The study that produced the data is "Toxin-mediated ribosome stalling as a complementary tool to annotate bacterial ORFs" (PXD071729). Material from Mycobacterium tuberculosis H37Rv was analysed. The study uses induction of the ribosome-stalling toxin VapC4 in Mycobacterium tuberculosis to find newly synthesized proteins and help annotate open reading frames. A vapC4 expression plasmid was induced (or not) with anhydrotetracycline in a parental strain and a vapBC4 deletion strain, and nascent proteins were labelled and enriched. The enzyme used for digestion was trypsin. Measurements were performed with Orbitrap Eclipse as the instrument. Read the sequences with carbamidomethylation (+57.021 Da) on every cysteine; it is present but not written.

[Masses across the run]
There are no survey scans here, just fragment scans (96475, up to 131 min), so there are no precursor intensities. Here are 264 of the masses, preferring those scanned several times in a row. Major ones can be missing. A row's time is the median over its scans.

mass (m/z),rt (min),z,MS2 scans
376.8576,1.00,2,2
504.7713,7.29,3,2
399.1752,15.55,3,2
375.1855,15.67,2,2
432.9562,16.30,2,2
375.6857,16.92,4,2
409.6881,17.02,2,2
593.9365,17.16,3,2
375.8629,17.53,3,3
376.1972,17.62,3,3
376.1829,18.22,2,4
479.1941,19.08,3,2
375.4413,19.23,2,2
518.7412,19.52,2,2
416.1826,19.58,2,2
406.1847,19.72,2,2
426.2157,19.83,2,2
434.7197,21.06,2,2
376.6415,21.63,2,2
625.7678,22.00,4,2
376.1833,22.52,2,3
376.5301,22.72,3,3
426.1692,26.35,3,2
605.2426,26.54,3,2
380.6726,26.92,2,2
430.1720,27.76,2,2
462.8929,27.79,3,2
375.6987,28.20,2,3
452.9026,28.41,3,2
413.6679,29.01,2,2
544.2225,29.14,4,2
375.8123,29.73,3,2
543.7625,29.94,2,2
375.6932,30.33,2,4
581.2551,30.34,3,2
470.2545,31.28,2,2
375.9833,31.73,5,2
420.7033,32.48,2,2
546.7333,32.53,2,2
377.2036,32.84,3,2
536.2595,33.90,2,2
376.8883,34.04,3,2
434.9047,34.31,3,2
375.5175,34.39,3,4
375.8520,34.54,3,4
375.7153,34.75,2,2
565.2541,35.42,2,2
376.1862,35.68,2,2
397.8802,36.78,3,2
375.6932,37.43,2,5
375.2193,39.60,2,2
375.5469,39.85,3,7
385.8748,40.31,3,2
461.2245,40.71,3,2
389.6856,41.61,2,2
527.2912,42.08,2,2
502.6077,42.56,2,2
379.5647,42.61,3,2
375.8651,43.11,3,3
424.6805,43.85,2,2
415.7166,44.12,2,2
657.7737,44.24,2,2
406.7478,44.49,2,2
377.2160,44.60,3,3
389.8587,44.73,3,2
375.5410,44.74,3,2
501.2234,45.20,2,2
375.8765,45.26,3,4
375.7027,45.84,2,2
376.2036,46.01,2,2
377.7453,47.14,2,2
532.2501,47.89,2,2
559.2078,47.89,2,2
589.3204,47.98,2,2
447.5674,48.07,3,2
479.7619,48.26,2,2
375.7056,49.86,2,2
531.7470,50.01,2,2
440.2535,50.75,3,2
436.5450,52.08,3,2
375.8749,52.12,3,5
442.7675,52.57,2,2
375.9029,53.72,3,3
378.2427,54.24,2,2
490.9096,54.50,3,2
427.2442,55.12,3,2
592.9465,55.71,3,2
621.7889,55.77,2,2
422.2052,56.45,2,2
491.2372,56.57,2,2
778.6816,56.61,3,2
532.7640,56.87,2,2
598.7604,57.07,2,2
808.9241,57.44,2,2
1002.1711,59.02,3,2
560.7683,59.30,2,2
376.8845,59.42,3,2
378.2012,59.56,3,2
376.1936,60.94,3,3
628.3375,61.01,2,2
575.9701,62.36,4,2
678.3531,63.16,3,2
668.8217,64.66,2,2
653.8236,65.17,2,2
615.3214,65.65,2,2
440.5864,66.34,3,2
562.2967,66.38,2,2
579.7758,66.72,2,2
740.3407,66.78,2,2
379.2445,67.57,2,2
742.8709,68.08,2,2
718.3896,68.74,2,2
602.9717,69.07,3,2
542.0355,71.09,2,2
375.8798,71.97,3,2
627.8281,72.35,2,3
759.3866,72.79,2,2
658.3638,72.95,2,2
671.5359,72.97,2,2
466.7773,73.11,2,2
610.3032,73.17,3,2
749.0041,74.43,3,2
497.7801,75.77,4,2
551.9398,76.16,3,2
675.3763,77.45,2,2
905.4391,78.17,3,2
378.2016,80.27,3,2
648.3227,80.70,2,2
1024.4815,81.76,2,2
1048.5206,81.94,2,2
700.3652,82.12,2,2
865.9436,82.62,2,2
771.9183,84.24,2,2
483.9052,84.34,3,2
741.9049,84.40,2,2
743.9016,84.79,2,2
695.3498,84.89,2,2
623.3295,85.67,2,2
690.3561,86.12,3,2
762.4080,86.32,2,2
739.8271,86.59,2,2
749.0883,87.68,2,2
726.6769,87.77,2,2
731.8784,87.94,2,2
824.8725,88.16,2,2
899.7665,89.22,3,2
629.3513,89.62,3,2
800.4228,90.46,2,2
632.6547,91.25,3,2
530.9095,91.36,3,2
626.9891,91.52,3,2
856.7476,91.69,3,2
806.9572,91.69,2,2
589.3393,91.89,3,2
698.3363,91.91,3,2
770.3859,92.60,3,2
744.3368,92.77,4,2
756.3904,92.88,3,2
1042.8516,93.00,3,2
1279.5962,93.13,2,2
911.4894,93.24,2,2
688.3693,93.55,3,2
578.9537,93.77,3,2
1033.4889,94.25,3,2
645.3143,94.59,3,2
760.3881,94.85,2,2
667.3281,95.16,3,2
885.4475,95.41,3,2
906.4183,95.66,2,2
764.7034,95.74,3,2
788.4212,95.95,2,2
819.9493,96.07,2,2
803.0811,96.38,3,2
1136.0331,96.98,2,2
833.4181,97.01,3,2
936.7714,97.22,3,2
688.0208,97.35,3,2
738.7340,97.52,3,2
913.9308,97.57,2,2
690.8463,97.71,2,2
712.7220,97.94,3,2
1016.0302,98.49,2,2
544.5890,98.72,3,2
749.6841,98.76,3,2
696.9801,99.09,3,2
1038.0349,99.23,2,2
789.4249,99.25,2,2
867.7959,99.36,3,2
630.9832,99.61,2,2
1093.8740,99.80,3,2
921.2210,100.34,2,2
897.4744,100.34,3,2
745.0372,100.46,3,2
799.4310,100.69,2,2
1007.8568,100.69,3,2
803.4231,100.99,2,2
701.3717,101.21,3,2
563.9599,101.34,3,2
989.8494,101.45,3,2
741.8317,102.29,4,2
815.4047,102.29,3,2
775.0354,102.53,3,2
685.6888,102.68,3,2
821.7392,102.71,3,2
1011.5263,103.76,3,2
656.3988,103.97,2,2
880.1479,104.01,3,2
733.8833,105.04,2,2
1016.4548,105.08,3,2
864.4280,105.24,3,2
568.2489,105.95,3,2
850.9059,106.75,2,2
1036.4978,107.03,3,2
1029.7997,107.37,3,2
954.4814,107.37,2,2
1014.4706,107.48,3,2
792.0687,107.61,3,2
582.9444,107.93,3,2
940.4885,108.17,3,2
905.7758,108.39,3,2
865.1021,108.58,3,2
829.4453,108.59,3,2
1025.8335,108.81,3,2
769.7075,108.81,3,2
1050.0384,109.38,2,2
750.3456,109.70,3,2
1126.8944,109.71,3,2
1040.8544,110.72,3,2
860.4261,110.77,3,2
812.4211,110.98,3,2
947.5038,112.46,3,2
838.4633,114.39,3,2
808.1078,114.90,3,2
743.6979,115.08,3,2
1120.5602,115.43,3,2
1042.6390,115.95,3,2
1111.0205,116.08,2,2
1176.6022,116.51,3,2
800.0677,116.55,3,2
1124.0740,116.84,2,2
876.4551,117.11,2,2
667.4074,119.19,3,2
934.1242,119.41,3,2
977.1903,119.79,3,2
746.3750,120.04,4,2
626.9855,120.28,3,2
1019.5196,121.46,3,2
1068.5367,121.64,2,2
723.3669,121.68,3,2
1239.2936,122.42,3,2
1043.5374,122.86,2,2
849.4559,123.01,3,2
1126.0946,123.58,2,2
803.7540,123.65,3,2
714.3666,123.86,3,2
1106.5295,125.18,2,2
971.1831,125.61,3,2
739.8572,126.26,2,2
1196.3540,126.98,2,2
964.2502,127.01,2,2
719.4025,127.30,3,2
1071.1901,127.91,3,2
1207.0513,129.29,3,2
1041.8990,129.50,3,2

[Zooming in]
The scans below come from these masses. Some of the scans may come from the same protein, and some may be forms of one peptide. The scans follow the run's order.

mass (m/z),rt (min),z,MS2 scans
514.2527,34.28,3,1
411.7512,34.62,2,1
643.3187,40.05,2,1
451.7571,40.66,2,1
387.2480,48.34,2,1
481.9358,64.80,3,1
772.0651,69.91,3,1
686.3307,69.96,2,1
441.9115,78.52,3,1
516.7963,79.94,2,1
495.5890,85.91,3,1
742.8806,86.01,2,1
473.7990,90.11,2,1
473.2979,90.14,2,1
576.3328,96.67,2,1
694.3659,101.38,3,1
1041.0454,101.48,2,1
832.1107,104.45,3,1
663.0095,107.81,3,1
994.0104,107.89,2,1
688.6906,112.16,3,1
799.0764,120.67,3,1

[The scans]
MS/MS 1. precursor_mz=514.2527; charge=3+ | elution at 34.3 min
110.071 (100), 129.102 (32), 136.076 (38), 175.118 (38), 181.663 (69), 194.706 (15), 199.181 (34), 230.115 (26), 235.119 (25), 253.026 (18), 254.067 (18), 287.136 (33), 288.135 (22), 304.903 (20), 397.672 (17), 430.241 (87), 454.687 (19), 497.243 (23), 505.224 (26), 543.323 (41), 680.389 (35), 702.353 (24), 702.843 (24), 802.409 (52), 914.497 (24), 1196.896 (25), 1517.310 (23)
Likeliest peptide: HPDNYPHHLPSAR
Probability: 0.99
Other contenders: none close
Source protein: Phage-related replication protein (Rv0923c, I6XWK6)
What each peak is: 110.07 immonium H, 136.08 immonium Y, 175.12 y1, 235.12 b2, 430.24 y4, 543.32 y5, 680.39 y6, 702.35 y12^2+, 914.50 y8

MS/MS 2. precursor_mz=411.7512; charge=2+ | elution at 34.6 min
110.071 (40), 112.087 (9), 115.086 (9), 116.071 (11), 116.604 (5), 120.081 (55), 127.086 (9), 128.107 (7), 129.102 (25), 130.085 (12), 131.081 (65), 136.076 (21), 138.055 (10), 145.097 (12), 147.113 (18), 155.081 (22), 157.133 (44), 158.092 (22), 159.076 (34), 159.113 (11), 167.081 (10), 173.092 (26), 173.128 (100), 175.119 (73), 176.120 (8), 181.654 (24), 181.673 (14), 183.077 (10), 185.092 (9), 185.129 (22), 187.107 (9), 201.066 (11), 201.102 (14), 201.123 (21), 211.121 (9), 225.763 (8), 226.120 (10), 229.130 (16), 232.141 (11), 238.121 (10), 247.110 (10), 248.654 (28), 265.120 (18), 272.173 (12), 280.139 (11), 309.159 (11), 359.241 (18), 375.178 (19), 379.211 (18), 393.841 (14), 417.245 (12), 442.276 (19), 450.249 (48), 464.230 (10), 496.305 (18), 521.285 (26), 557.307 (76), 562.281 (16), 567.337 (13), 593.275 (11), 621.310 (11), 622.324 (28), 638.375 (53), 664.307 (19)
Likeliest peptide: ALAAHLAR
Probability: 0.98
Other contenders: none close
Source protein: Phage-related replication protein (Rv0923c, I6XWK6)
What each peak is: 110.07 immonium H, 112.09 immonium R-NH3, 157.13 a2, 158.09 y1-NH3, 175.12 y1, 176.12 y1 13C, 185.13 b2, 229.13 y2-NH3, 248.65 y4^2+, 280.14 int. AAH, 359.24 y3, 496.31 y4, 567.34 y5, 638.38 y6

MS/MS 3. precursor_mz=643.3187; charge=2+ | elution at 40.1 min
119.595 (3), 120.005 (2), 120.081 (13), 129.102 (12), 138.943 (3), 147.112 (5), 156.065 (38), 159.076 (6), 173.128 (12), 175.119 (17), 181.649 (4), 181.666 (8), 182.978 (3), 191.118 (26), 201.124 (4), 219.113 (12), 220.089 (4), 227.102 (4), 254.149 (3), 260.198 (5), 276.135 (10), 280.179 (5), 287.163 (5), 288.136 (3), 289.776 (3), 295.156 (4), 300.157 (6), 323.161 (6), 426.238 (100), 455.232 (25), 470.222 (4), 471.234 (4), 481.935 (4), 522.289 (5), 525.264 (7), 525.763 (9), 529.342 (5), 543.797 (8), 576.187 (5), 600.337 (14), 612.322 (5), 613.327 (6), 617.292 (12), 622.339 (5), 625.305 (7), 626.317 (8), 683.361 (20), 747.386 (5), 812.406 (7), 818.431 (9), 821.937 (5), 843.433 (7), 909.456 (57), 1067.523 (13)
Likeliest peptide: AFGTPEANSVHR
Probability: 0.99
Other contenders: none close
Source protein: Probable enoyl-CoA hydratase EchA5 (Enoyl hydrase) (Unsaturated acyl-CoA hydratase) (Crotonase) (echA5, I6Y4E8)
What each peak is: 120.08 immonium F, 175.12 y1, 191.12 a2, 219.11 b2, 276.14 b3, 295.16 y2-NH3, 455.23 y8^2+, 525.26 y10-H2O^2+, 525.76 y10-H2O^2+ 13C, 612.32 y5, 683.36 y6, 812.41 y7, 909.46 y8, 1067.52 y10

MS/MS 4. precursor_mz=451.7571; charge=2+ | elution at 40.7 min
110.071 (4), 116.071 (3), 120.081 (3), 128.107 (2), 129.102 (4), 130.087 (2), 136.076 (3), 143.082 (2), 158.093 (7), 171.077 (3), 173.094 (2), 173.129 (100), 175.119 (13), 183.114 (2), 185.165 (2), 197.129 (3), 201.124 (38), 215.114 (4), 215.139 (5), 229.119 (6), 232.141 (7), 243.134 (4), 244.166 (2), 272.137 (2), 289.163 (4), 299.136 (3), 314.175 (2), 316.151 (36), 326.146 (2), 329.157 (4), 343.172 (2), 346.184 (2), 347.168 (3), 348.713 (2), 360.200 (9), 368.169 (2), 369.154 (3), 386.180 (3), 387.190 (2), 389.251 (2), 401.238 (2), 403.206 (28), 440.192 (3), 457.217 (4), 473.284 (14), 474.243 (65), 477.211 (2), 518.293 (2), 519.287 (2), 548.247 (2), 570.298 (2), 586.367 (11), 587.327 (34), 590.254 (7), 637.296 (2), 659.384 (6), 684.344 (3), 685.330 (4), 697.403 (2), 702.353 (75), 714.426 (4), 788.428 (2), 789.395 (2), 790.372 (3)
Likeliest peptide: STQLLAGGR
Probability: 0.90
Other contenders: none close
Source protein: Phage-related replication protein (Rv0923c, I6XWK6)
What each peak is: 158.09 y1-NH3, 171.08 b2-H2O, 175.12 y1, 215.11 y2-NH3, 232.14 y2, 272.14 y3-NH3, 289.16 y3, 299.14 b3-H2O, 343.17 y4-NH3, 360.20 y4, 473.28 y5, 586.37 y6, 697.40 y7-NH3, 714.43 y7
Another precursor seems to contribute: SLDIAGNGR/2 at m/z 451.74, with 201.12 b2, 316.15 b3, 346.18 y3, 403.21 y4, 474.24 y5, 587.33 y6, 702.35 y7

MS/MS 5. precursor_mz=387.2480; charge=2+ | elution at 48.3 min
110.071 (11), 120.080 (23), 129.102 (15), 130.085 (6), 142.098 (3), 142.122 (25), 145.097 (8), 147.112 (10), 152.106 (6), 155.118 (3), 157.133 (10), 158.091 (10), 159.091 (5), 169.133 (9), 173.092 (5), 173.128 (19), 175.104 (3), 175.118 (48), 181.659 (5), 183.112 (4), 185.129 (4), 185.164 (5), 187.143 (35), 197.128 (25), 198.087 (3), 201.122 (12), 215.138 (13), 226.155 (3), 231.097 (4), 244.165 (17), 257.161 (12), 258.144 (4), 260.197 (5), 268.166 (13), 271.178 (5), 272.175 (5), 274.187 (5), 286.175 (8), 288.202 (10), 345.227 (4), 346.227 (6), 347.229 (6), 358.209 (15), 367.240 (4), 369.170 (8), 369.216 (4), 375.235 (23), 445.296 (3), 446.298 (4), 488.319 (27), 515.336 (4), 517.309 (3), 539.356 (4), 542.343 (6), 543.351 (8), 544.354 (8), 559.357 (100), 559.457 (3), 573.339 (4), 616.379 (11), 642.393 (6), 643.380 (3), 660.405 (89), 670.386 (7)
Likeliest peptide: ITAITVR
Probability: 0.99
Other contenders: none close
Source protein: ECF RNA polymerase sigma factor SigJ (sigJ, L0TCG5)
What each peak is: 145.10 int. TA-CO, 157.13 int. AI-CO, 158.09 y1-NH3, 173.09 int. TA, 173.13 int. TV-CO, 175.12 y1, 183.11 int. TV-H2O, 185.13 int. AI, 187.14 a2, 197.13 b2-H2O, 201.12 int. TV, 215.14 b2, 257.16 y2-NH3, 268.17 b3-H2O, 271.18 y5-H2O^2+, 274.19 y2, 286.18 b3, 358.21 y3-NH3, 375.24 y3, 488.32 y4, 559.36 y5, 642.39 y6-H2O, 643.38 y6-NH3, 660.41 y6

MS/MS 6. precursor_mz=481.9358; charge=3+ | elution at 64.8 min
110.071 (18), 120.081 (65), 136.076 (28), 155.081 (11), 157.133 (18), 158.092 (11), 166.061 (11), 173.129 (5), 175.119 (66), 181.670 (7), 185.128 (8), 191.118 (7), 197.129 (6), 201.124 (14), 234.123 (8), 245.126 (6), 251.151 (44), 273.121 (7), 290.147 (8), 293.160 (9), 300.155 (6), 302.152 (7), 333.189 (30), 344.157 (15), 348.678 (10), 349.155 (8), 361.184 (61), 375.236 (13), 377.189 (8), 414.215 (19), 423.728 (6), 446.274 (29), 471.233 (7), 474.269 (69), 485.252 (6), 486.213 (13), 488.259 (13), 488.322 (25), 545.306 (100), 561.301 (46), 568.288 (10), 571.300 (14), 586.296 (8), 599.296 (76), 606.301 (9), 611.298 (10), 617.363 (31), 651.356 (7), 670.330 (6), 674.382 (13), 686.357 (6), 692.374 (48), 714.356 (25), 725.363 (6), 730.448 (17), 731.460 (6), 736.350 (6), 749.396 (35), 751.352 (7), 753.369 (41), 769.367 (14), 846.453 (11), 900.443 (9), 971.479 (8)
Likeliest peptide: VRDGGTQLELSIR
Probability: 0.99
Other contenders: none close
Source protein: Phage-related replication protein (Rv0923c, I6XWK6)
What each peak is: 120.08 b2-NH3^2+, 158.09 y1-NH3, 175.12 y1, 234.12 b5-H2O^2+, 344.16 int. GGTQ, 348.68 b7-H2O^2+, 375.24 y3, 485.25 b5, 488.32 y4, 568.29 b6-H2O, 586.30 b6, 617.36 y5, 686.36 a7, 714.36 b7, 730.45 y6
Another precursor seems to contribute: IHYGQPGFAIADR/3 at m/z 482.25, with 251.15 b2, 290.15 y2, 361.18 y3, 414.22 b3, 471.23 b4, 474.27 y4, 545.31 y5, 599.30 b5, 692.37 y6, 749.40 y7, 753.37 b7, 846.45 y8, 900.44 b8, 971.48 b9

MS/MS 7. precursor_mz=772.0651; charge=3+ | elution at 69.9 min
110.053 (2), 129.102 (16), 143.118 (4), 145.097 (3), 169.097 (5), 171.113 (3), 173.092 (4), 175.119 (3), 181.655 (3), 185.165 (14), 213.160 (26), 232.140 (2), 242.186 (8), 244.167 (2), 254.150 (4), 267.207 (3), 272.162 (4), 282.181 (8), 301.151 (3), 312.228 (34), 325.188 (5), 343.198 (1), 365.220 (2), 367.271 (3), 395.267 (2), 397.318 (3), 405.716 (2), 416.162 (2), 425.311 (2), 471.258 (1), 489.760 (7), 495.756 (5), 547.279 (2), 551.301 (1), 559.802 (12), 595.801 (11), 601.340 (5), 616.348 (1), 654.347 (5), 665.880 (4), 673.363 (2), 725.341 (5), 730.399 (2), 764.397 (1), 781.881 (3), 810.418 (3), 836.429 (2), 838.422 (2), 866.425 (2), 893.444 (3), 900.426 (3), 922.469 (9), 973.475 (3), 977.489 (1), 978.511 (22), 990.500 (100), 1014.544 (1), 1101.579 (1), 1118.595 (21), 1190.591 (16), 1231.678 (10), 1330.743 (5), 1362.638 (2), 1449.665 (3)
Likeliest peptide: AVTAQPALISGDPDPAHNEVVGR
Probability: 0.99
Other contenders: none close
Source protein: ECF RNA polymerase sigma factor SigJ (sigJ, L0TCG5)
What each peak is: 143.12 a2, 171.11 b2, 175.12 y1, 232.14 y2, 244.17 a3, 254.15 b3-H2O, 272.16 b3, 282.18 int. PAL, 301.15 int. TAQ, 325.19 b4-H2O, 343.20 b4, 395.27 int. PALI, 405.72 y7^2+, 471.26 b5, 489.76 y9^2+, 547.28 y10^2+, 595.80 y11^2+, 673.36 y6, 725.34 y14^2+, 781.88 y15^2+, 810.42 y7, 838.42 y16^2+, 922.47 y18^2+, 977.49 y19-H2O^2+, 978.51 y9, 1190.59 y11, 1362.64 y13, 1449.67 y14
Another precursor seems to contribute: LVVIKPYEANQLR/2 at m/z 771.95, with 213.16 b2, 312.23 b3, 425.31 b4, 601.34 y5, 893.44 y7, 990.50 y8, 1118.60 y9, 1231.68 y10, 1330.74 y11

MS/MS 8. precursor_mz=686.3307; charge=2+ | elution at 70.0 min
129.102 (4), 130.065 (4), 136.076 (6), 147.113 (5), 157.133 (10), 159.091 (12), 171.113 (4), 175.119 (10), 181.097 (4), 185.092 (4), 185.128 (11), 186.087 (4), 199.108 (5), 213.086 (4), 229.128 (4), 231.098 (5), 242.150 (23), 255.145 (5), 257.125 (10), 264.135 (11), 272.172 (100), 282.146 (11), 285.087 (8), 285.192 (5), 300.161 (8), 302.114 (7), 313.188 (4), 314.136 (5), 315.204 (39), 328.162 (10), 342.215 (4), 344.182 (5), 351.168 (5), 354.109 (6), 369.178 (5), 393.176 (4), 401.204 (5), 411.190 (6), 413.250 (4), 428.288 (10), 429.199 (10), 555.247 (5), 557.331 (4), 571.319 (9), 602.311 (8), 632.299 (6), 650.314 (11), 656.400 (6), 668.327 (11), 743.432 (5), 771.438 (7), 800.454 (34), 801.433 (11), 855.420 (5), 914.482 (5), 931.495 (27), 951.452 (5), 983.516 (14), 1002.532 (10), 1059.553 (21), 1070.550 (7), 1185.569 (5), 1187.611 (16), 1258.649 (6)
Likeliest peptide: WDSPDTVIADPR
Probability: 0.99
Other contenders: none close
Source protein: ECF RNA polymerase sigma factor SigJ (sigJ, L0TCG5)
What each peak is: 159.09 immonium W, 175.12 y1, 255.15 y2-NH3, 272.17 y2, 302.11 b2, 314.14 int. PDT, 571.32 y5, 771.44 y7, 983.52 y9, 1070.55 y10, 1185.57 y11
Another precursor seems to contribute: IAGAGAMGSVELPAK/2 at m/z 686.37, with 147.11 y1, 185.13 b2, 242.15 b3, 313.19 b4, 315.20 y3, 428.29 y4, 557.33 y5, 656.40 y6, 743.43 y7, 800.45 y8, 931.50 y9, 1002.53 y10, 1059.55 y11, 1187.61 y13, 1258.65 y14

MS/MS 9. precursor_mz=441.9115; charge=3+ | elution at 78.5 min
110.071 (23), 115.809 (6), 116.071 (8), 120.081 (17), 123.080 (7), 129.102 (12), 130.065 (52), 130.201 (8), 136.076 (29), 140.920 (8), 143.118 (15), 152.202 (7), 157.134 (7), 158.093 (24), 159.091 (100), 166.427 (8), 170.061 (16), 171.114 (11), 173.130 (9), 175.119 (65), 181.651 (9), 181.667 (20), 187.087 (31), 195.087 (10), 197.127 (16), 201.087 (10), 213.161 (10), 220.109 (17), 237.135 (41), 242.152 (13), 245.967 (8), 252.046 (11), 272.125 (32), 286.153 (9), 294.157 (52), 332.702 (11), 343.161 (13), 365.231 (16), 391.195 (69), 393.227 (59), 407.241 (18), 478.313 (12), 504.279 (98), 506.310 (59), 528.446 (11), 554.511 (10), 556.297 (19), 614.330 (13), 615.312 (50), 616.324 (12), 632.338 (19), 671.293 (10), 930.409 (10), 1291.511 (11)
Likeliest peptide: VHGVLWQLSER
Probability: 0.99
Other contenders: none close
Source protein: Phage-related replication protein (Rv0923c, I6XWK6)
What each peak is: 110.07 immonium H, 158.09 y1-NH3, 159.09 immonium W, 175.12 y1, 195.09 int. HG, 213.16 int. VL, 237.14 b2, 242.15 int. QL, 286.15 y2-H2O, 294.16 b3, 365.23 a4, 391.20 y3, 393.23 b4, 407.24 int. HGVL, 478.31 a5, 504.28 y4, 506.31 b5, 614.33 y5-H2O, 615.31 y5-NH3, 632.34 y5

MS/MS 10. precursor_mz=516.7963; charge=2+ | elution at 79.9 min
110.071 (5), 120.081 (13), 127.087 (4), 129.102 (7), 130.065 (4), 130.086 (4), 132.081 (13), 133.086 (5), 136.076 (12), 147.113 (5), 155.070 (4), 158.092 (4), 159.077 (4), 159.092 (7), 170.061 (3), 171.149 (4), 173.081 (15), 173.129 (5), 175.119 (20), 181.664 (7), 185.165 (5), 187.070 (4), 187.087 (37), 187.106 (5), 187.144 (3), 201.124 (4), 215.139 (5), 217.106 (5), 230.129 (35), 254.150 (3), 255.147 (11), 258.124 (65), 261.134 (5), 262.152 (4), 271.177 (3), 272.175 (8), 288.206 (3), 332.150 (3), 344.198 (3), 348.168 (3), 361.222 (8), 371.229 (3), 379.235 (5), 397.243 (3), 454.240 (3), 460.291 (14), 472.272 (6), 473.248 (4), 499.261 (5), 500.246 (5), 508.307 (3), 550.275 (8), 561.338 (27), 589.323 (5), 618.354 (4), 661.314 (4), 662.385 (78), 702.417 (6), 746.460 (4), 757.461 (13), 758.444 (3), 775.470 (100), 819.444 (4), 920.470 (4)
Likeliest peptide: AWLTTVVSR
Probability: 0.99
Other contenders: none close
Source protein: ECF RNA polymerase sigma factor SigJ (sigJ, L0TCG5)
What each peak is: 158.09 y1-NH3, 159.09 immonium W, 173.13 int. TV-CO, 175.12 y1, 187.14 int. LT-CO, 201.12 int. TV, 215.14 int. LT, 230.13 a2, 258.12 b2, 262.15 y2, 344.20 y3-NH3, 361.22 y3, 379.24 y7-H2O^2+, 460.29 y4, 472.27 y8-H2O^2+, 561.34 y5, 662.39 y6, 757.46 y7-H2O, 758.44 y7-NH3, 775.47 y7

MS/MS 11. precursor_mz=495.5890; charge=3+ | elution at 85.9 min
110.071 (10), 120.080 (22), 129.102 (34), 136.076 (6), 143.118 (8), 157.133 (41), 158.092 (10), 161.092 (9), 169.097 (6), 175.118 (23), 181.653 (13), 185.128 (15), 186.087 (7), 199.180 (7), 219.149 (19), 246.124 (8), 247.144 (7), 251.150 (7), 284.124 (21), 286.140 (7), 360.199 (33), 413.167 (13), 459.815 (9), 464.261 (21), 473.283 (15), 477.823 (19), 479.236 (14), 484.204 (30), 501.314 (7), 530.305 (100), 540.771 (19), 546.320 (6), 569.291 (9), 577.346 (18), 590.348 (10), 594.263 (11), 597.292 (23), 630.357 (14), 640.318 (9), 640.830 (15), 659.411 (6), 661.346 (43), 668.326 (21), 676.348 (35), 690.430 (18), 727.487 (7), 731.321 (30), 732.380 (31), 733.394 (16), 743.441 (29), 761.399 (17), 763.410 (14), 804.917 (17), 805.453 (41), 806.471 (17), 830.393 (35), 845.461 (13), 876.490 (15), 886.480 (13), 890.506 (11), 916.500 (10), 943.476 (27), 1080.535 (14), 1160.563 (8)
Likeliest peptide: GVPADEALAMGLANR
Probability: 0.99
Other contenders: none close
Source protein: Probable enoyl-CoA hydratase EchA5 (Enoyl hydrase) (Unsaturated acyl-CoA hydratase) (Crotonase) (echA5, I6Y4E8)
What each peak is: 129.10 a2, 158.09 y1-NH3, 175.12 y1, 284.12 int. PAD, 360.20 y3, 413.17 int. PADE, 473.28 y4, 484.20 int. PADEA, 530.31 y5, 661.35 y6, 732.38 y7, 845.46 y8, 916.50 y9, 1160.56 y11
Another precursor seems to contribute: NADLLAFAR/2 at m/z 495.77, with 186.09 b2, 464.26 y4, 577.35 y5, 690.43 y6, 805.45 y7, 876.49 y8

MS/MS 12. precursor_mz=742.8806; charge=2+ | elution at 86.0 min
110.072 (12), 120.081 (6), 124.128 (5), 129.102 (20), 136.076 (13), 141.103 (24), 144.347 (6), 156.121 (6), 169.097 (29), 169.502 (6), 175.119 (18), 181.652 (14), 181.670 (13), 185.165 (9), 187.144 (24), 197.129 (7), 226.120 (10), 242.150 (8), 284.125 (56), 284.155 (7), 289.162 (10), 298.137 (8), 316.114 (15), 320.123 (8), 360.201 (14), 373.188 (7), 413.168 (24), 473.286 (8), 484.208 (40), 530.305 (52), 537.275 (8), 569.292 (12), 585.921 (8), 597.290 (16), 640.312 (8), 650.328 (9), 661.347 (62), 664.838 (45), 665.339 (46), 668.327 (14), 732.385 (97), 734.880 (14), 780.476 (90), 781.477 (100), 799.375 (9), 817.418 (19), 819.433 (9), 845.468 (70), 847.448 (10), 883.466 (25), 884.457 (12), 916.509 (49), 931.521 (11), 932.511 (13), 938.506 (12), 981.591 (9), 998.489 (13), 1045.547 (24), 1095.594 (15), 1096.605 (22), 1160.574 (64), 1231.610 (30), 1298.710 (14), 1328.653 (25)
The same neutral mass as scan 11, at another charge and at about the same time. The peaks in common include scan 11's y3, y4, y5, y6, y7, y8, y9 and y11.
Likeliest peptide: GVPADEALAMGLANR
Probability: 0.99
Other contenders: none close
Source protein: Probable enoyl-CoA hydratase EchA5 (Enoyl hydrase) (Unsaturated acyl-CoA hydratase) (Crotonase) (echA5, I6Y4E8)
What each peak is: 129.10 a2, 141.10 int. PA-CO, 169.10 int. PA, 175.12 y1, 197.13 int. VP, 242.15 int. GLA, 284.13 int. PAD, 289.16 y2, 316.11 int. ADE, 360.20 y3, 413.17 int. PADE, 473.29 y4, 484.21 int. PADEA, 530.31 y5, 597.29 int. PADEAL, 661.35 y6, 664.84 y13^2+, 665.34 y13^2+ 13C, 732.39 y7, 845.47 y8, 916.51 y9, 1045.55 y10, 1160.57 y11, 1231.61 y12, 1328.65 y13

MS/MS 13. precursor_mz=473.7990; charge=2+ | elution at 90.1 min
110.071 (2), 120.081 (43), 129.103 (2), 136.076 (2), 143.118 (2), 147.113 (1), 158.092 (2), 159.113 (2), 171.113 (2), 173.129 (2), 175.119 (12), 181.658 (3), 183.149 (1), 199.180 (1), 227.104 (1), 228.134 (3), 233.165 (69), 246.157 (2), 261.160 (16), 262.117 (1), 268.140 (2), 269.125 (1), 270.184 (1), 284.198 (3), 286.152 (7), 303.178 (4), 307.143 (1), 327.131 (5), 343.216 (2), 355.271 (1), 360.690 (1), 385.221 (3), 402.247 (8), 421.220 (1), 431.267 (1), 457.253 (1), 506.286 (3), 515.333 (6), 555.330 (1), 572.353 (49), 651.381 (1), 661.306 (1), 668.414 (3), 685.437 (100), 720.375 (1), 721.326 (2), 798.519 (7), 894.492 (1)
Likeliest peptide: FILGLVQR via the M+1 peak
Probability: 0.99
Other contenders: none close
Source protein: ECF RNA polymerase sigma factor SigJ (sigJ, L0TCG5)
What each peak is: 120.08 immonium F, 143.12 int. LG-CO, 158.09 y1-NH3, 171.11 int. LG, 175.12 y1, 228.13 int. VQ, 233.17 a2, 261.16 b2, 270.18 int. GLV, 284.20 int. ILG, 286.15 y2-NH3, 303.18 y2, 385.22 y3-NH3, 402.25 y3, 431.27 b4, 515.33 y4, 555.33 y5-NH3, 572.35 y5, 668.41 y6-NH3, 685.44 y6, 798.52 y7

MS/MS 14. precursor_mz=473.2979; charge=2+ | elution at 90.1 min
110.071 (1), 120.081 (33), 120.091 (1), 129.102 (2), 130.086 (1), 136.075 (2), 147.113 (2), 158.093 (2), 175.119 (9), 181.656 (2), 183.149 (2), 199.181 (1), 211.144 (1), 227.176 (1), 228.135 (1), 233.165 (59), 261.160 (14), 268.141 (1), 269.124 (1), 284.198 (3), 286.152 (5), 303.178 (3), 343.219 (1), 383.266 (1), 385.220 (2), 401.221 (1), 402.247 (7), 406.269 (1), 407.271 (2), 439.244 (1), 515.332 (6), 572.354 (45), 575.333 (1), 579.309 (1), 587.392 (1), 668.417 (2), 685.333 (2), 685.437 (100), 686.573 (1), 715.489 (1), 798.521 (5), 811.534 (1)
Likeliest peptide: FILGLVQR
Probability: 0.99
Other contenders: none close
Source protein: ECF RNA polymerase sigma factor SigJ (sigJ, L0TCG5)
What each peak is: 120.08 immonium F, 158.09 y1-NH3, 175.12 y1, 199.18 int. IL-CO, 227.18 int. IL, 228.14 int. VQ, 233.17 a2, 261.16 b2, 284.20 int. ILG, 286.15 y2-NH3, 303.18 y2, 343.22 y6^2+, 383.27 int. LGLV, 385.22 y3-NH3, 402.25 y3, 515.33 y4, 572.35 y5, 668.42 y6-NH3, 685.44 y6, 798.52 y7

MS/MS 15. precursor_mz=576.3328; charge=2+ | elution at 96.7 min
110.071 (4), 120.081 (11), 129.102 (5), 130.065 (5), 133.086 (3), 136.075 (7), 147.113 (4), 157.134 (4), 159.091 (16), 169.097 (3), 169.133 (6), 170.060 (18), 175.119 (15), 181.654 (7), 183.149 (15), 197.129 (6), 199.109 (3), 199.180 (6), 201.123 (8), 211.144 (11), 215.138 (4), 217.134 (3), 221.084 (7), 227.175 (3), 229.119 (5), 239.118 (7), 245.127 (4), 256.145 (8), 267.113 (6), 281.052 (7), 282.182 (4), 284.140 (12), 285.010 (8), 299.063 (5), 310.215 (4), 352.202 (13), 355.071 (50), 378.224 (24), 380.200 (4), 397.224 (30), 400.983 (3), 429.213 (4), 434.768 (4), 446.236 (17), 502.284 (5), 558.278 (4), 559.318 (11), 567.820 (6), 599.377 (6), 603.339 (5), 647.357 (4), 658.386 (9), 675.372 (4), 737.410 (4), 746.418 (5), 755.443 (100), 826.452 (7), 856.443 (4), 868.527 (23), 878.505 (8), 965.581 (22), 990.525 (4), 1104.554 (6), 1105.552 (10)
Likeliest peptide: WPLPVLPSSR
Probability: 0.99
Other contenders: none close
Source protein: Phage-related replication protein (Rv0923c, I6XWK6)
What each peak is: 159.09 immonium W, 169.13 int. PV-CO, 175.12 y1, 183.15 int. PL-CO, 197.13 int. PV, 211.14 int. PL, 245.13 y2-NH3, 256.15 a2, 284.14 b2, 310.22 int. LPV, 378.22 y7^2+, 397.22 b3, 429.21 y4-NH3, 434.77 y8^2+, 446.24 y4, 559.32 y5, 567.82 p-NH3^2+, 658.39 y6, 755.44 y7, 868.53 y8, 965.58 y9

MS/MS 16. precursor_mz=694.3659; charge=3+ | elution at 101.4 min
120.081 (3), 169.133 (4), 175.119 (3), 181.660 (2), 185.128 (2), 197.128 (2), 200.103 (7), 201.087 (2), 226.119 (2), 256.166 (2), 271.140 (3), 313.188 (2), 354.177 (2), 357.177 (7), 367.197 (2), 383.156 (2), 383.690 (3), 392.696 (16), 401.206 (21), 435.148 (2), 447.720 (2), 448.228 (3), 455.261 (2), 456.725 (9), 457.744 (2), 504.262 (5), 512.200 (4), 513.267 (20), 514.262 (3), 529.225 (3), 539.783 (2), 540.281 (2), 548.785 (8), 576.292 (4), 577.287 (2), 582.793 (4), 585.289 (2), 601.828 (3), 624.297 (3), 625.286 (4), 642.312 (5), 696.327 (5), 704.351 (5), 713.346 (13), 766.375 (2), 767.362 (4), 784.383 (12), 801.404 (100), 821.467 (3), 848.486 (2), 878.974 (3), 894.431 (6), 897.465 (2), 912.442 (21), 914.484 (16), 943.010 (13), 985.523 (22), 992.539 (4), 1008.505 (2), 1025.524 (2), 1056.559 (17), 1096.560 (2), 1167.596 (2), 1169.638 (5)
Likeliest peptide: QAAEELAAQLAALPQQCLR
Probability: 0.99
Other contenders: none close
Source protein: Probable enoyl-CoA hydratase EchA5 (Enoyl hydrase) (Unsaturated acyl-CoA hydratase) (Crotonase) (echA5, I6Y4E8)
What each peak is: 175.12 y1, 185.13 int. LA, 200.10 b2, 201.09 int. AE, 226.12 int. PQ, 256.17 int. LAA, 271.14 b3, 313.19 int. AQL, 354.18 int. PQQ, 383.16 b4-NH3, 392.70 y6-NH3^2+, 401.21 y6^2+, 457.74 y7^2+, 512.20 b5-NH3, 529.23 b5, 576.29 y4, 624.30 b6-H2O, 625.29 b6-NH3, 642.31 b6, 704.35 y5, 713.35 b7, 766.38 b8-H2O, 767.36 b8-NH3, 784.38 b8, 801.40 y6, 894.43 b9-H2O, 897.47 y7-NH3, 912.44 b9, 914.48 y7, 985.52 y8, 1008.51 b10-NH3, 1025.52 b10, 1056.56 y9, 1096.56 b11, 1167.60 b12, 1169.64 y10

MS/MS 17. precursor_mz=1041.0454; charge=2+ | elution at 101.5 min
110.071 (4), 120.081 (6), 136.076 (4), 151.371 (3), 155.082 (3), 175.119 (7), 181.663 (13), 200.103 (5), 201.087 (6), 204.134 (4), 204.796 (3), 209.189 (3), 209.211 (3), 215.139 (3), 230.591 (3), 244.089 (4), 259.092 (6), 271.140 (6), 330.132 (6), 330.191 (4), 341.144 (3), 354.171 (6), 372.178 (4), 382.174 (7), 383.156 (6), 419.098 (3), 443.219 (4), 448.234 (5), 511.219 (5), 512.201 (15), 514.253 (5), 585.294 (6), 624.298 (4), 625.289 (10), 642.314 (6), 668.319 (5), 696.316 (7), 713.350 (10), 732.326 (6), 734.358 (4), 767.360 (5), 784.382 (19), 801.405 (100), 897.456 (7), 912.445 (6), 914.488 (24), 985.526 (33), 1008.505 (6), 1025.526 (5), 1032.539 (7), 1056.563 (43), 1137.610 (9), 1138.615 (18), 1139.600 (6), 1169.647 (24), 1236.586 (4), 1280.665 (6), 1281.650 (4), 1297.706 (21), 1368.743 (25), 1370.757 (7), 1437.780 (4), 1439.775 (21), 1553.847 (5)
The same neutral mass as scan 16, at another charge and at about the same time. Recurring here: scan 16's b9, b10, y1, y6, y7, y8, y9 and y10.
Likeliest peptide: QAAEELAAQLAALPQQCLR
Probability: 0.99
Other contenders: none close
Source protein: Probable enoyl-CoA hydratase EchA5 (Enoyl hydrase) (Unsaturated acyl-CoA hydratase) (Crotonase) (echA5, I6Y4E8)
What each peak is: 175.12 y1, 200.10 b2, 201.09 int. AE, 259.09 int. EE, 271.14 b3, 330.13 int. AEE, 372.18 int. EEL, 382.17 b4-H2O, 383.16 b4-NH3, 448.23 y3, 511.22 b5-H2O, 512.20 b5-NH3, 624.30 b6-H2O, 625.29 b6-NH3, 642.31 b6, 696.32 b7-NH3, 713.35 b7, 767.36 b8-NH3, 784.38 b8, 801.41 y6, 897.46 y7-NH3, 912.45 b9, 914.49 y7, 985.53 y8, 1008.51 b10-NH3, 1025.53 b10, 1032.54 p-NH3^2+, 1056.56 y9, 1169.65 y10, 1297.71 y11, 1368.74 y12, 1439.78 y13

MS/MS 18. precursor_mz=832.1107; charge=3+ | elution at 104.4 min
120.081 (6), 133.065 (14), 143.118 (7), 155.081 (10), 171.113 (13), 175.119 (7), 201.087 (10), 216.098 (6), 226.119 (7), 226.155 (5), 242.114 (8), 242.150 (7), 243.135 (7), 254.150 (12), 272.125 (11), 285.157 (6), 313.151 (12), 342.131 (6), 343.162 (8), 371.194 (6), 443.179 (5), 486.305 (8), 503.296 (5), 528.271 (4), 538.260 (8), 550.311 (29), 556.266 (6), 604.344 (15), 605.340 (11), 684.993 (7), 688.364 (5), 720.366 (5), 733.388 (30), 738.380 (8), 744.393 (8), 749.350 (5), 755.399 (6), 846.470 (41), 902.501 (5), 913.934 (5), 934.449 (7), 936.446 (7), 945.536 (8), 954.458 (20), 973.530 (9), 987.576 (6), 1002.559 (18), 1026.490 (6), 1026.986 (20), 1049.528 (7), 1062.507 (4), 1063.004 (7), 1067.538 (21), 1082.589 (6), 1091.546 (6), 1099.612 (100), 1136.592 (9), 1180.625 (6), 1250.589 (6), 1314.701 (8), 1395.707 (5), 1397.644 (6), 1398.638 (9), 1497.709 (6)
Likeliest peptide: SGPAPQSLSELLSQPGVIETSQLR
Probability: 0.99
Other contenders: none close
Source protein: Phage-related replication protein (Rv0923c, I6XWK6)
What each peak is: 155.08 int. GP, 175.12 y1, 216.10 int. QS, 226.12 int. PQ, 242.11 b3, 243.14 int. EL, 254.15 int. PGV, 285.16 a4, 313.15 b4, 503.30 y4, 538.26 b6, 550.31 y10^2+, 604.34 y5, 605.34 y11-H2O^2+, 720.37 b8-H2O, 733.39 y6, 738.38 b8, 846.47 y7, 936.45 b10-H2O, 945.54 y8, 954.46 b10, 1002.56 y9, 1049.53 b11-H2O, 1067.54 b11, 1082.59 y10-NH3, 1099.61 y10, 1180.63 b12, 1314.70 y12, 1395.71 b14
Another precursor seems to contribute: VAAEAPEDTIVFCGVHFMAETAK/3 at m/z 831.73, with 171.11 b2, 242.15 b3, 371.19 b4, 934.45 y8, 1397.64 y12

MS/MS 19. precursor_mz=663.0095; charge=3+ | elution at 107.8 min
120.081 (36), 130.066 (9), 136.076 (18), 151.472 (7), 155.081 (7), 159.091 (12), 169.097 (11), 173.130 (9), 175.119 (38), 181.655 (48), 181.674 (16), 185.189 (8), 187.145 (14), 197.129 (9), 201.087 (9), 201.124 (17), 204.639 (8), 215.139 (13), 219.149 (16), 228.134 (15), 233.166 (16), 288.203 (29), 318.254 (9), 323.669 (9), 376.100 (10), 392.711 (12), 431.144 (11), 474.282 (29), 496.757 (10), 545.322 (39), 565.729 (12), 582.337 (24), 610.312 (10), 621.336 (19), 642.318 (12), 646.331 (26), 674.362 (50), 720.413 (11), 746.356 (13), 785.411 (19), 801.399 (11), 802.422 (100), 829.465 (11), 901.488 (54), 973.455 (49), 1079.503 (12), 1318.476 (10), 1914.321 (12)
Likeliest peptide: LTGTVADAEDIVQEAWLR
Probability: 0.99
Other contenders: none close
Source protein: ECF RNA polymerase sigma factor SigJ (sigJ, L0TCG5)
What each peak is: 159.09 immonium W, 173.13 int. TV-CO, 175.12 y1, 187.15 a2, 197.13 b2-H2O, 201.09 int. AE, 201.12 int. TV, 215.14 b2, 228.13 int. VQ, 288.20 y2, 392.71 y6-H2O^2+, 431.14 int. DAED, 474.28 y3, 545.32 y4, 674.36 y5, 802.42 y6, 901.49 y7, 973.46 b10

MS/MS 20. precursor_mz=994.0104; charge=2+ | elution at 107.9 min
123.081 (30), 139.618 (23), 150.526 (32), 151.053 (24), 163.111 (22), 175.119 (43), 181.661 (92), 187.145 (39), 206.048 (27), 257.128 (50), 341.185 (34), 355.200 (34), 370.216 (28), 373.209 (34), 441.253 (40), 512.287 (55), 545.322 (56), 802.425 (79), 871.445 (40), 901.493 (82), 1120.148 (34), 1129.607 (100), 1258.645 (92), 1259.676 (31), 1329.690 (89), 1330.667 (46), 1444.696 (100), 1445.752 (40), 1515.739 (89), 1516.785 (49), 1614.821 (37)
The same neutral mass as scan 19, in a different charge state and at about the same time. The peaks in common include scan 19's y1, y4, y6 and y7.
Likeliest peptide: LTGTVADAEDIVQEAWLR
Probability: 0.99
Other contenders: none close
Source protein: ECF RNA polymerase sigma factor SigJ (sigJ, L0TCG5)
What each peak is: 175.12 y1, 187.15 a2, 355.20 b4-H2O, 373.21 b4, 545.32 y4, 802.43 y6, 901.49 y7, 1129.61 y9, 1258.65 y10, 1329.69 y11, 1444.70 y12, 1515.74 y13, 1614.82 y14

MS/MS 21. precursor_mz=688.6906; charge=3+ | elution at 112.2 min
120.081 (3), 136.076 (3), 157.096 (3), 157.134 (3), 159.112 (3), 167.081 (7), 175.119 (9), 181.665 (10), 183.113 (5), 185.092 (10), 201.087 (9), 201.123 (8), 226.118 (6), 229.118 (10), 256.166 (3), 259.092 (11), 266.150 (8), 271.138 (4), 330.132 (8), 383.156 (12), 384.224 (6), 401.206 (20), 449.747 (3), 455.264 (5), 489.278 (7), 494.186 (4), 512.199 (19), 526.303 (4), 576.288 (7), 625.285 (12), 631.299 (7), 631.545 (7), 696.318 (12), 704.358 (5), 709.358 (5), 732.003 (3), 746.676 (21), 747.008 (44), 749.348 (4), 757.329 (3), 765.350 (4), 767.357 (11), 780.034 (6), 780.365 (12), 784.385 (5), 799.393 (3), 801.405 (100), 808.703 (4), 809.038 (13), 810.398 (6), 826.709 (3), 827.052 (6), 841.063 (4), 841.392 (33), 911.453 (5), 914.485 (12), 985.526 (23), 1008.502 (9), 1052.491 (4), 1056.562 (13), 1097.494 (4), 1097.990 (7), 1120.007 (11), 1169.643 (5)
Compared with scan 16, this peptide measures about 17.03 Da lighter. Recurring here: scan 16's y4, y5, y6, y6^2+, y7, y8, y9 and y10. Shifted by that mass: scan 16's b5 to 512.20, b6 to 625.29, b7 to 696.32, b8 to 767.36, b10 to 1008.50.
Likeliest peptide: (-17.03)-QAAEELAAQLAALPQQCLR
Probability: 0.99
Other contenders: none close
Source protein: Probable enoyl-CoA hydratase EchA5 (Enoyl hydrase) (Unsaturated acyl-CoA hydratase) (Crotonase) (echA5, I6Y4E8)
What each peak is: 175.12 y1, 201.09 int. AE, 226.12 a3, 256.17 int. LAA, 259.09 int. EE, 271.14 int. AAQ, 330.13 int. AEE, 383.16 b4, 384.22 int. LAAQ, 401.21 y6^2+, 494.19 b5-H2O, 512.20 b5, 576.29 y4, 625.29 b6, 696.32 b7, 704.36 y5, 749.35 b8-H2O, 767.36 b8, 784.39 y6-NH3, 801.41 y6, 914.49 y7, 985.53 y8, 1008.50 b10, 1056.56 y9, 1169.64 y10

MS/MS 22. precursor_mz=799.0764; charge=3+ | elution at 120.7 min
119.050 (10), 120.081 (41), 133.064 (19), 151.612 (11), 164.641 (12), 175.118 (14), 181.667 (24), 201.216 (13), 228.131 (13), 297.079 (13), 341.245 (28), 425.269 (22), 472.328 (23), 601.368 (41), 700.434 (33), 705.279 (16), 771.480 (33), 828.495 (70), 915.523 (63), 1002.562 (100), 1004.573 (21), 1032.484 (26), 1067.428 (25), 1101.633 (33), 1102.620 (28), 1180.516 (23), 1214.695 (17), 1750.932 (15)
Likeliest peptide: not identified
Part of the spectrum fits: GGFPDGCFQTLLVSSGAVEAILR/3 at m/z 798.74, with 175.12 y1, 601.37 y5, 700.43 y6, 828.50 y8, 915.52 y9, 1002.56 y10, 1067.43 b10, 1101.63 y11, 1180.52 b11

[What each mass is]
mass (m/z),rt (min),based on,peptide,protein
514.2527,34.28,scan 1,HPDNYPHHLPSAR,Phage-related replication protein (I6XWK6)
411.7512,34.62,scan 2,ALAAHLAR,Phage-related replication protein (I6XWK6)
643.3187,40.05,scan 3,AFGTPEANSVHR,echA5
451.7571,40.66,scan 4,STQLLAGGR,Phage-related replication protein (I6XWK6)
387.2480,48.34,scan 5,ITAITVR,sigJ
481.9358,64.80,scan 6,VRDGGTQLELSIR,Phage-related replication protein (I6XWK6)
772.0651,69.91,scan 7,AVTAQPALISGDPDPAHNEVVGR,sigJ
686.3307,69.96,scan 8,WDSPDTVIADPR,sigJ
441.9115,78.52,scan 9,VHGVLWQLSER,Phage-related replication protein (I6XWK6)
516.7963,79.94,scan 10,AWLTTVVSR,sigJ
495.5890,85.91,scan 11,GVPADEALAMGLANR,echA5
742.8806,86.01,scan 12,GVPADEALAMGLANR,echA5
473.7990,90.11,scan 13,FILGLVQR via the M+1 peak,sigJ
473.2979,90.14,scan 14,FILGLVQR,sigJ
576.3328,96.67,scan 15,WPLPVLPSSR,Phage-related replication protein (I6XWK6)
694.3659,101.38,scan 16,QAAEELAAQLAALPQQCLR,echA5
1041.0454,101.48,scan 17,QAAEELAAQLAALPQQCLR,echA5
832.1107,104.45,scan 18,SGPAPQSLSELLSQPGVIETSQLR,Phage-related replication protein (I6XWK6)
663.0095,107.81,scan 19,LTGTVADAEDIVQEAWLR,sigJ
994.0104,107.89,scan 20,LTGTVADAEDIVQEAWLR,sigJ
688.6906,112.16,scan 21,(-17.03)-QAAEELAAQLAALPQQCLR,echA5
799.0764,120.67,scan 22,not assigned,-

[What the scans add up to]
- Scans 1, 2, 4, 6, 9, 15 and 18: 7 peptides of Phage-related replication protein (Rv0923c, I6XWK6). These scans cover residues 58-68, 145-178, 215-227, 258-266, 269-276 and 308-320 of its 354 residues.
- Scans 3, 11, 12, 16, 17 and 21: 3 peptides of Probable enoyl-CoA hydratase EchA5 (Enoyl hydrase) (Unsaturated acyl-CoA hydratase) (Crotonase) (echA5, I6Y4E8). These scans cover residues 68-79, 163-177 and 186-204 of its 263 residues.
- Scans 5, 7, 8, 10, 13, 14, 19 and 20: 6 peptides of ECF RNA polymerase sigma factor SigJ (sigJ, L0TCG5). These scans cover residues 20-58, 155-177, 224-231 and 269-275 of its 312 residues.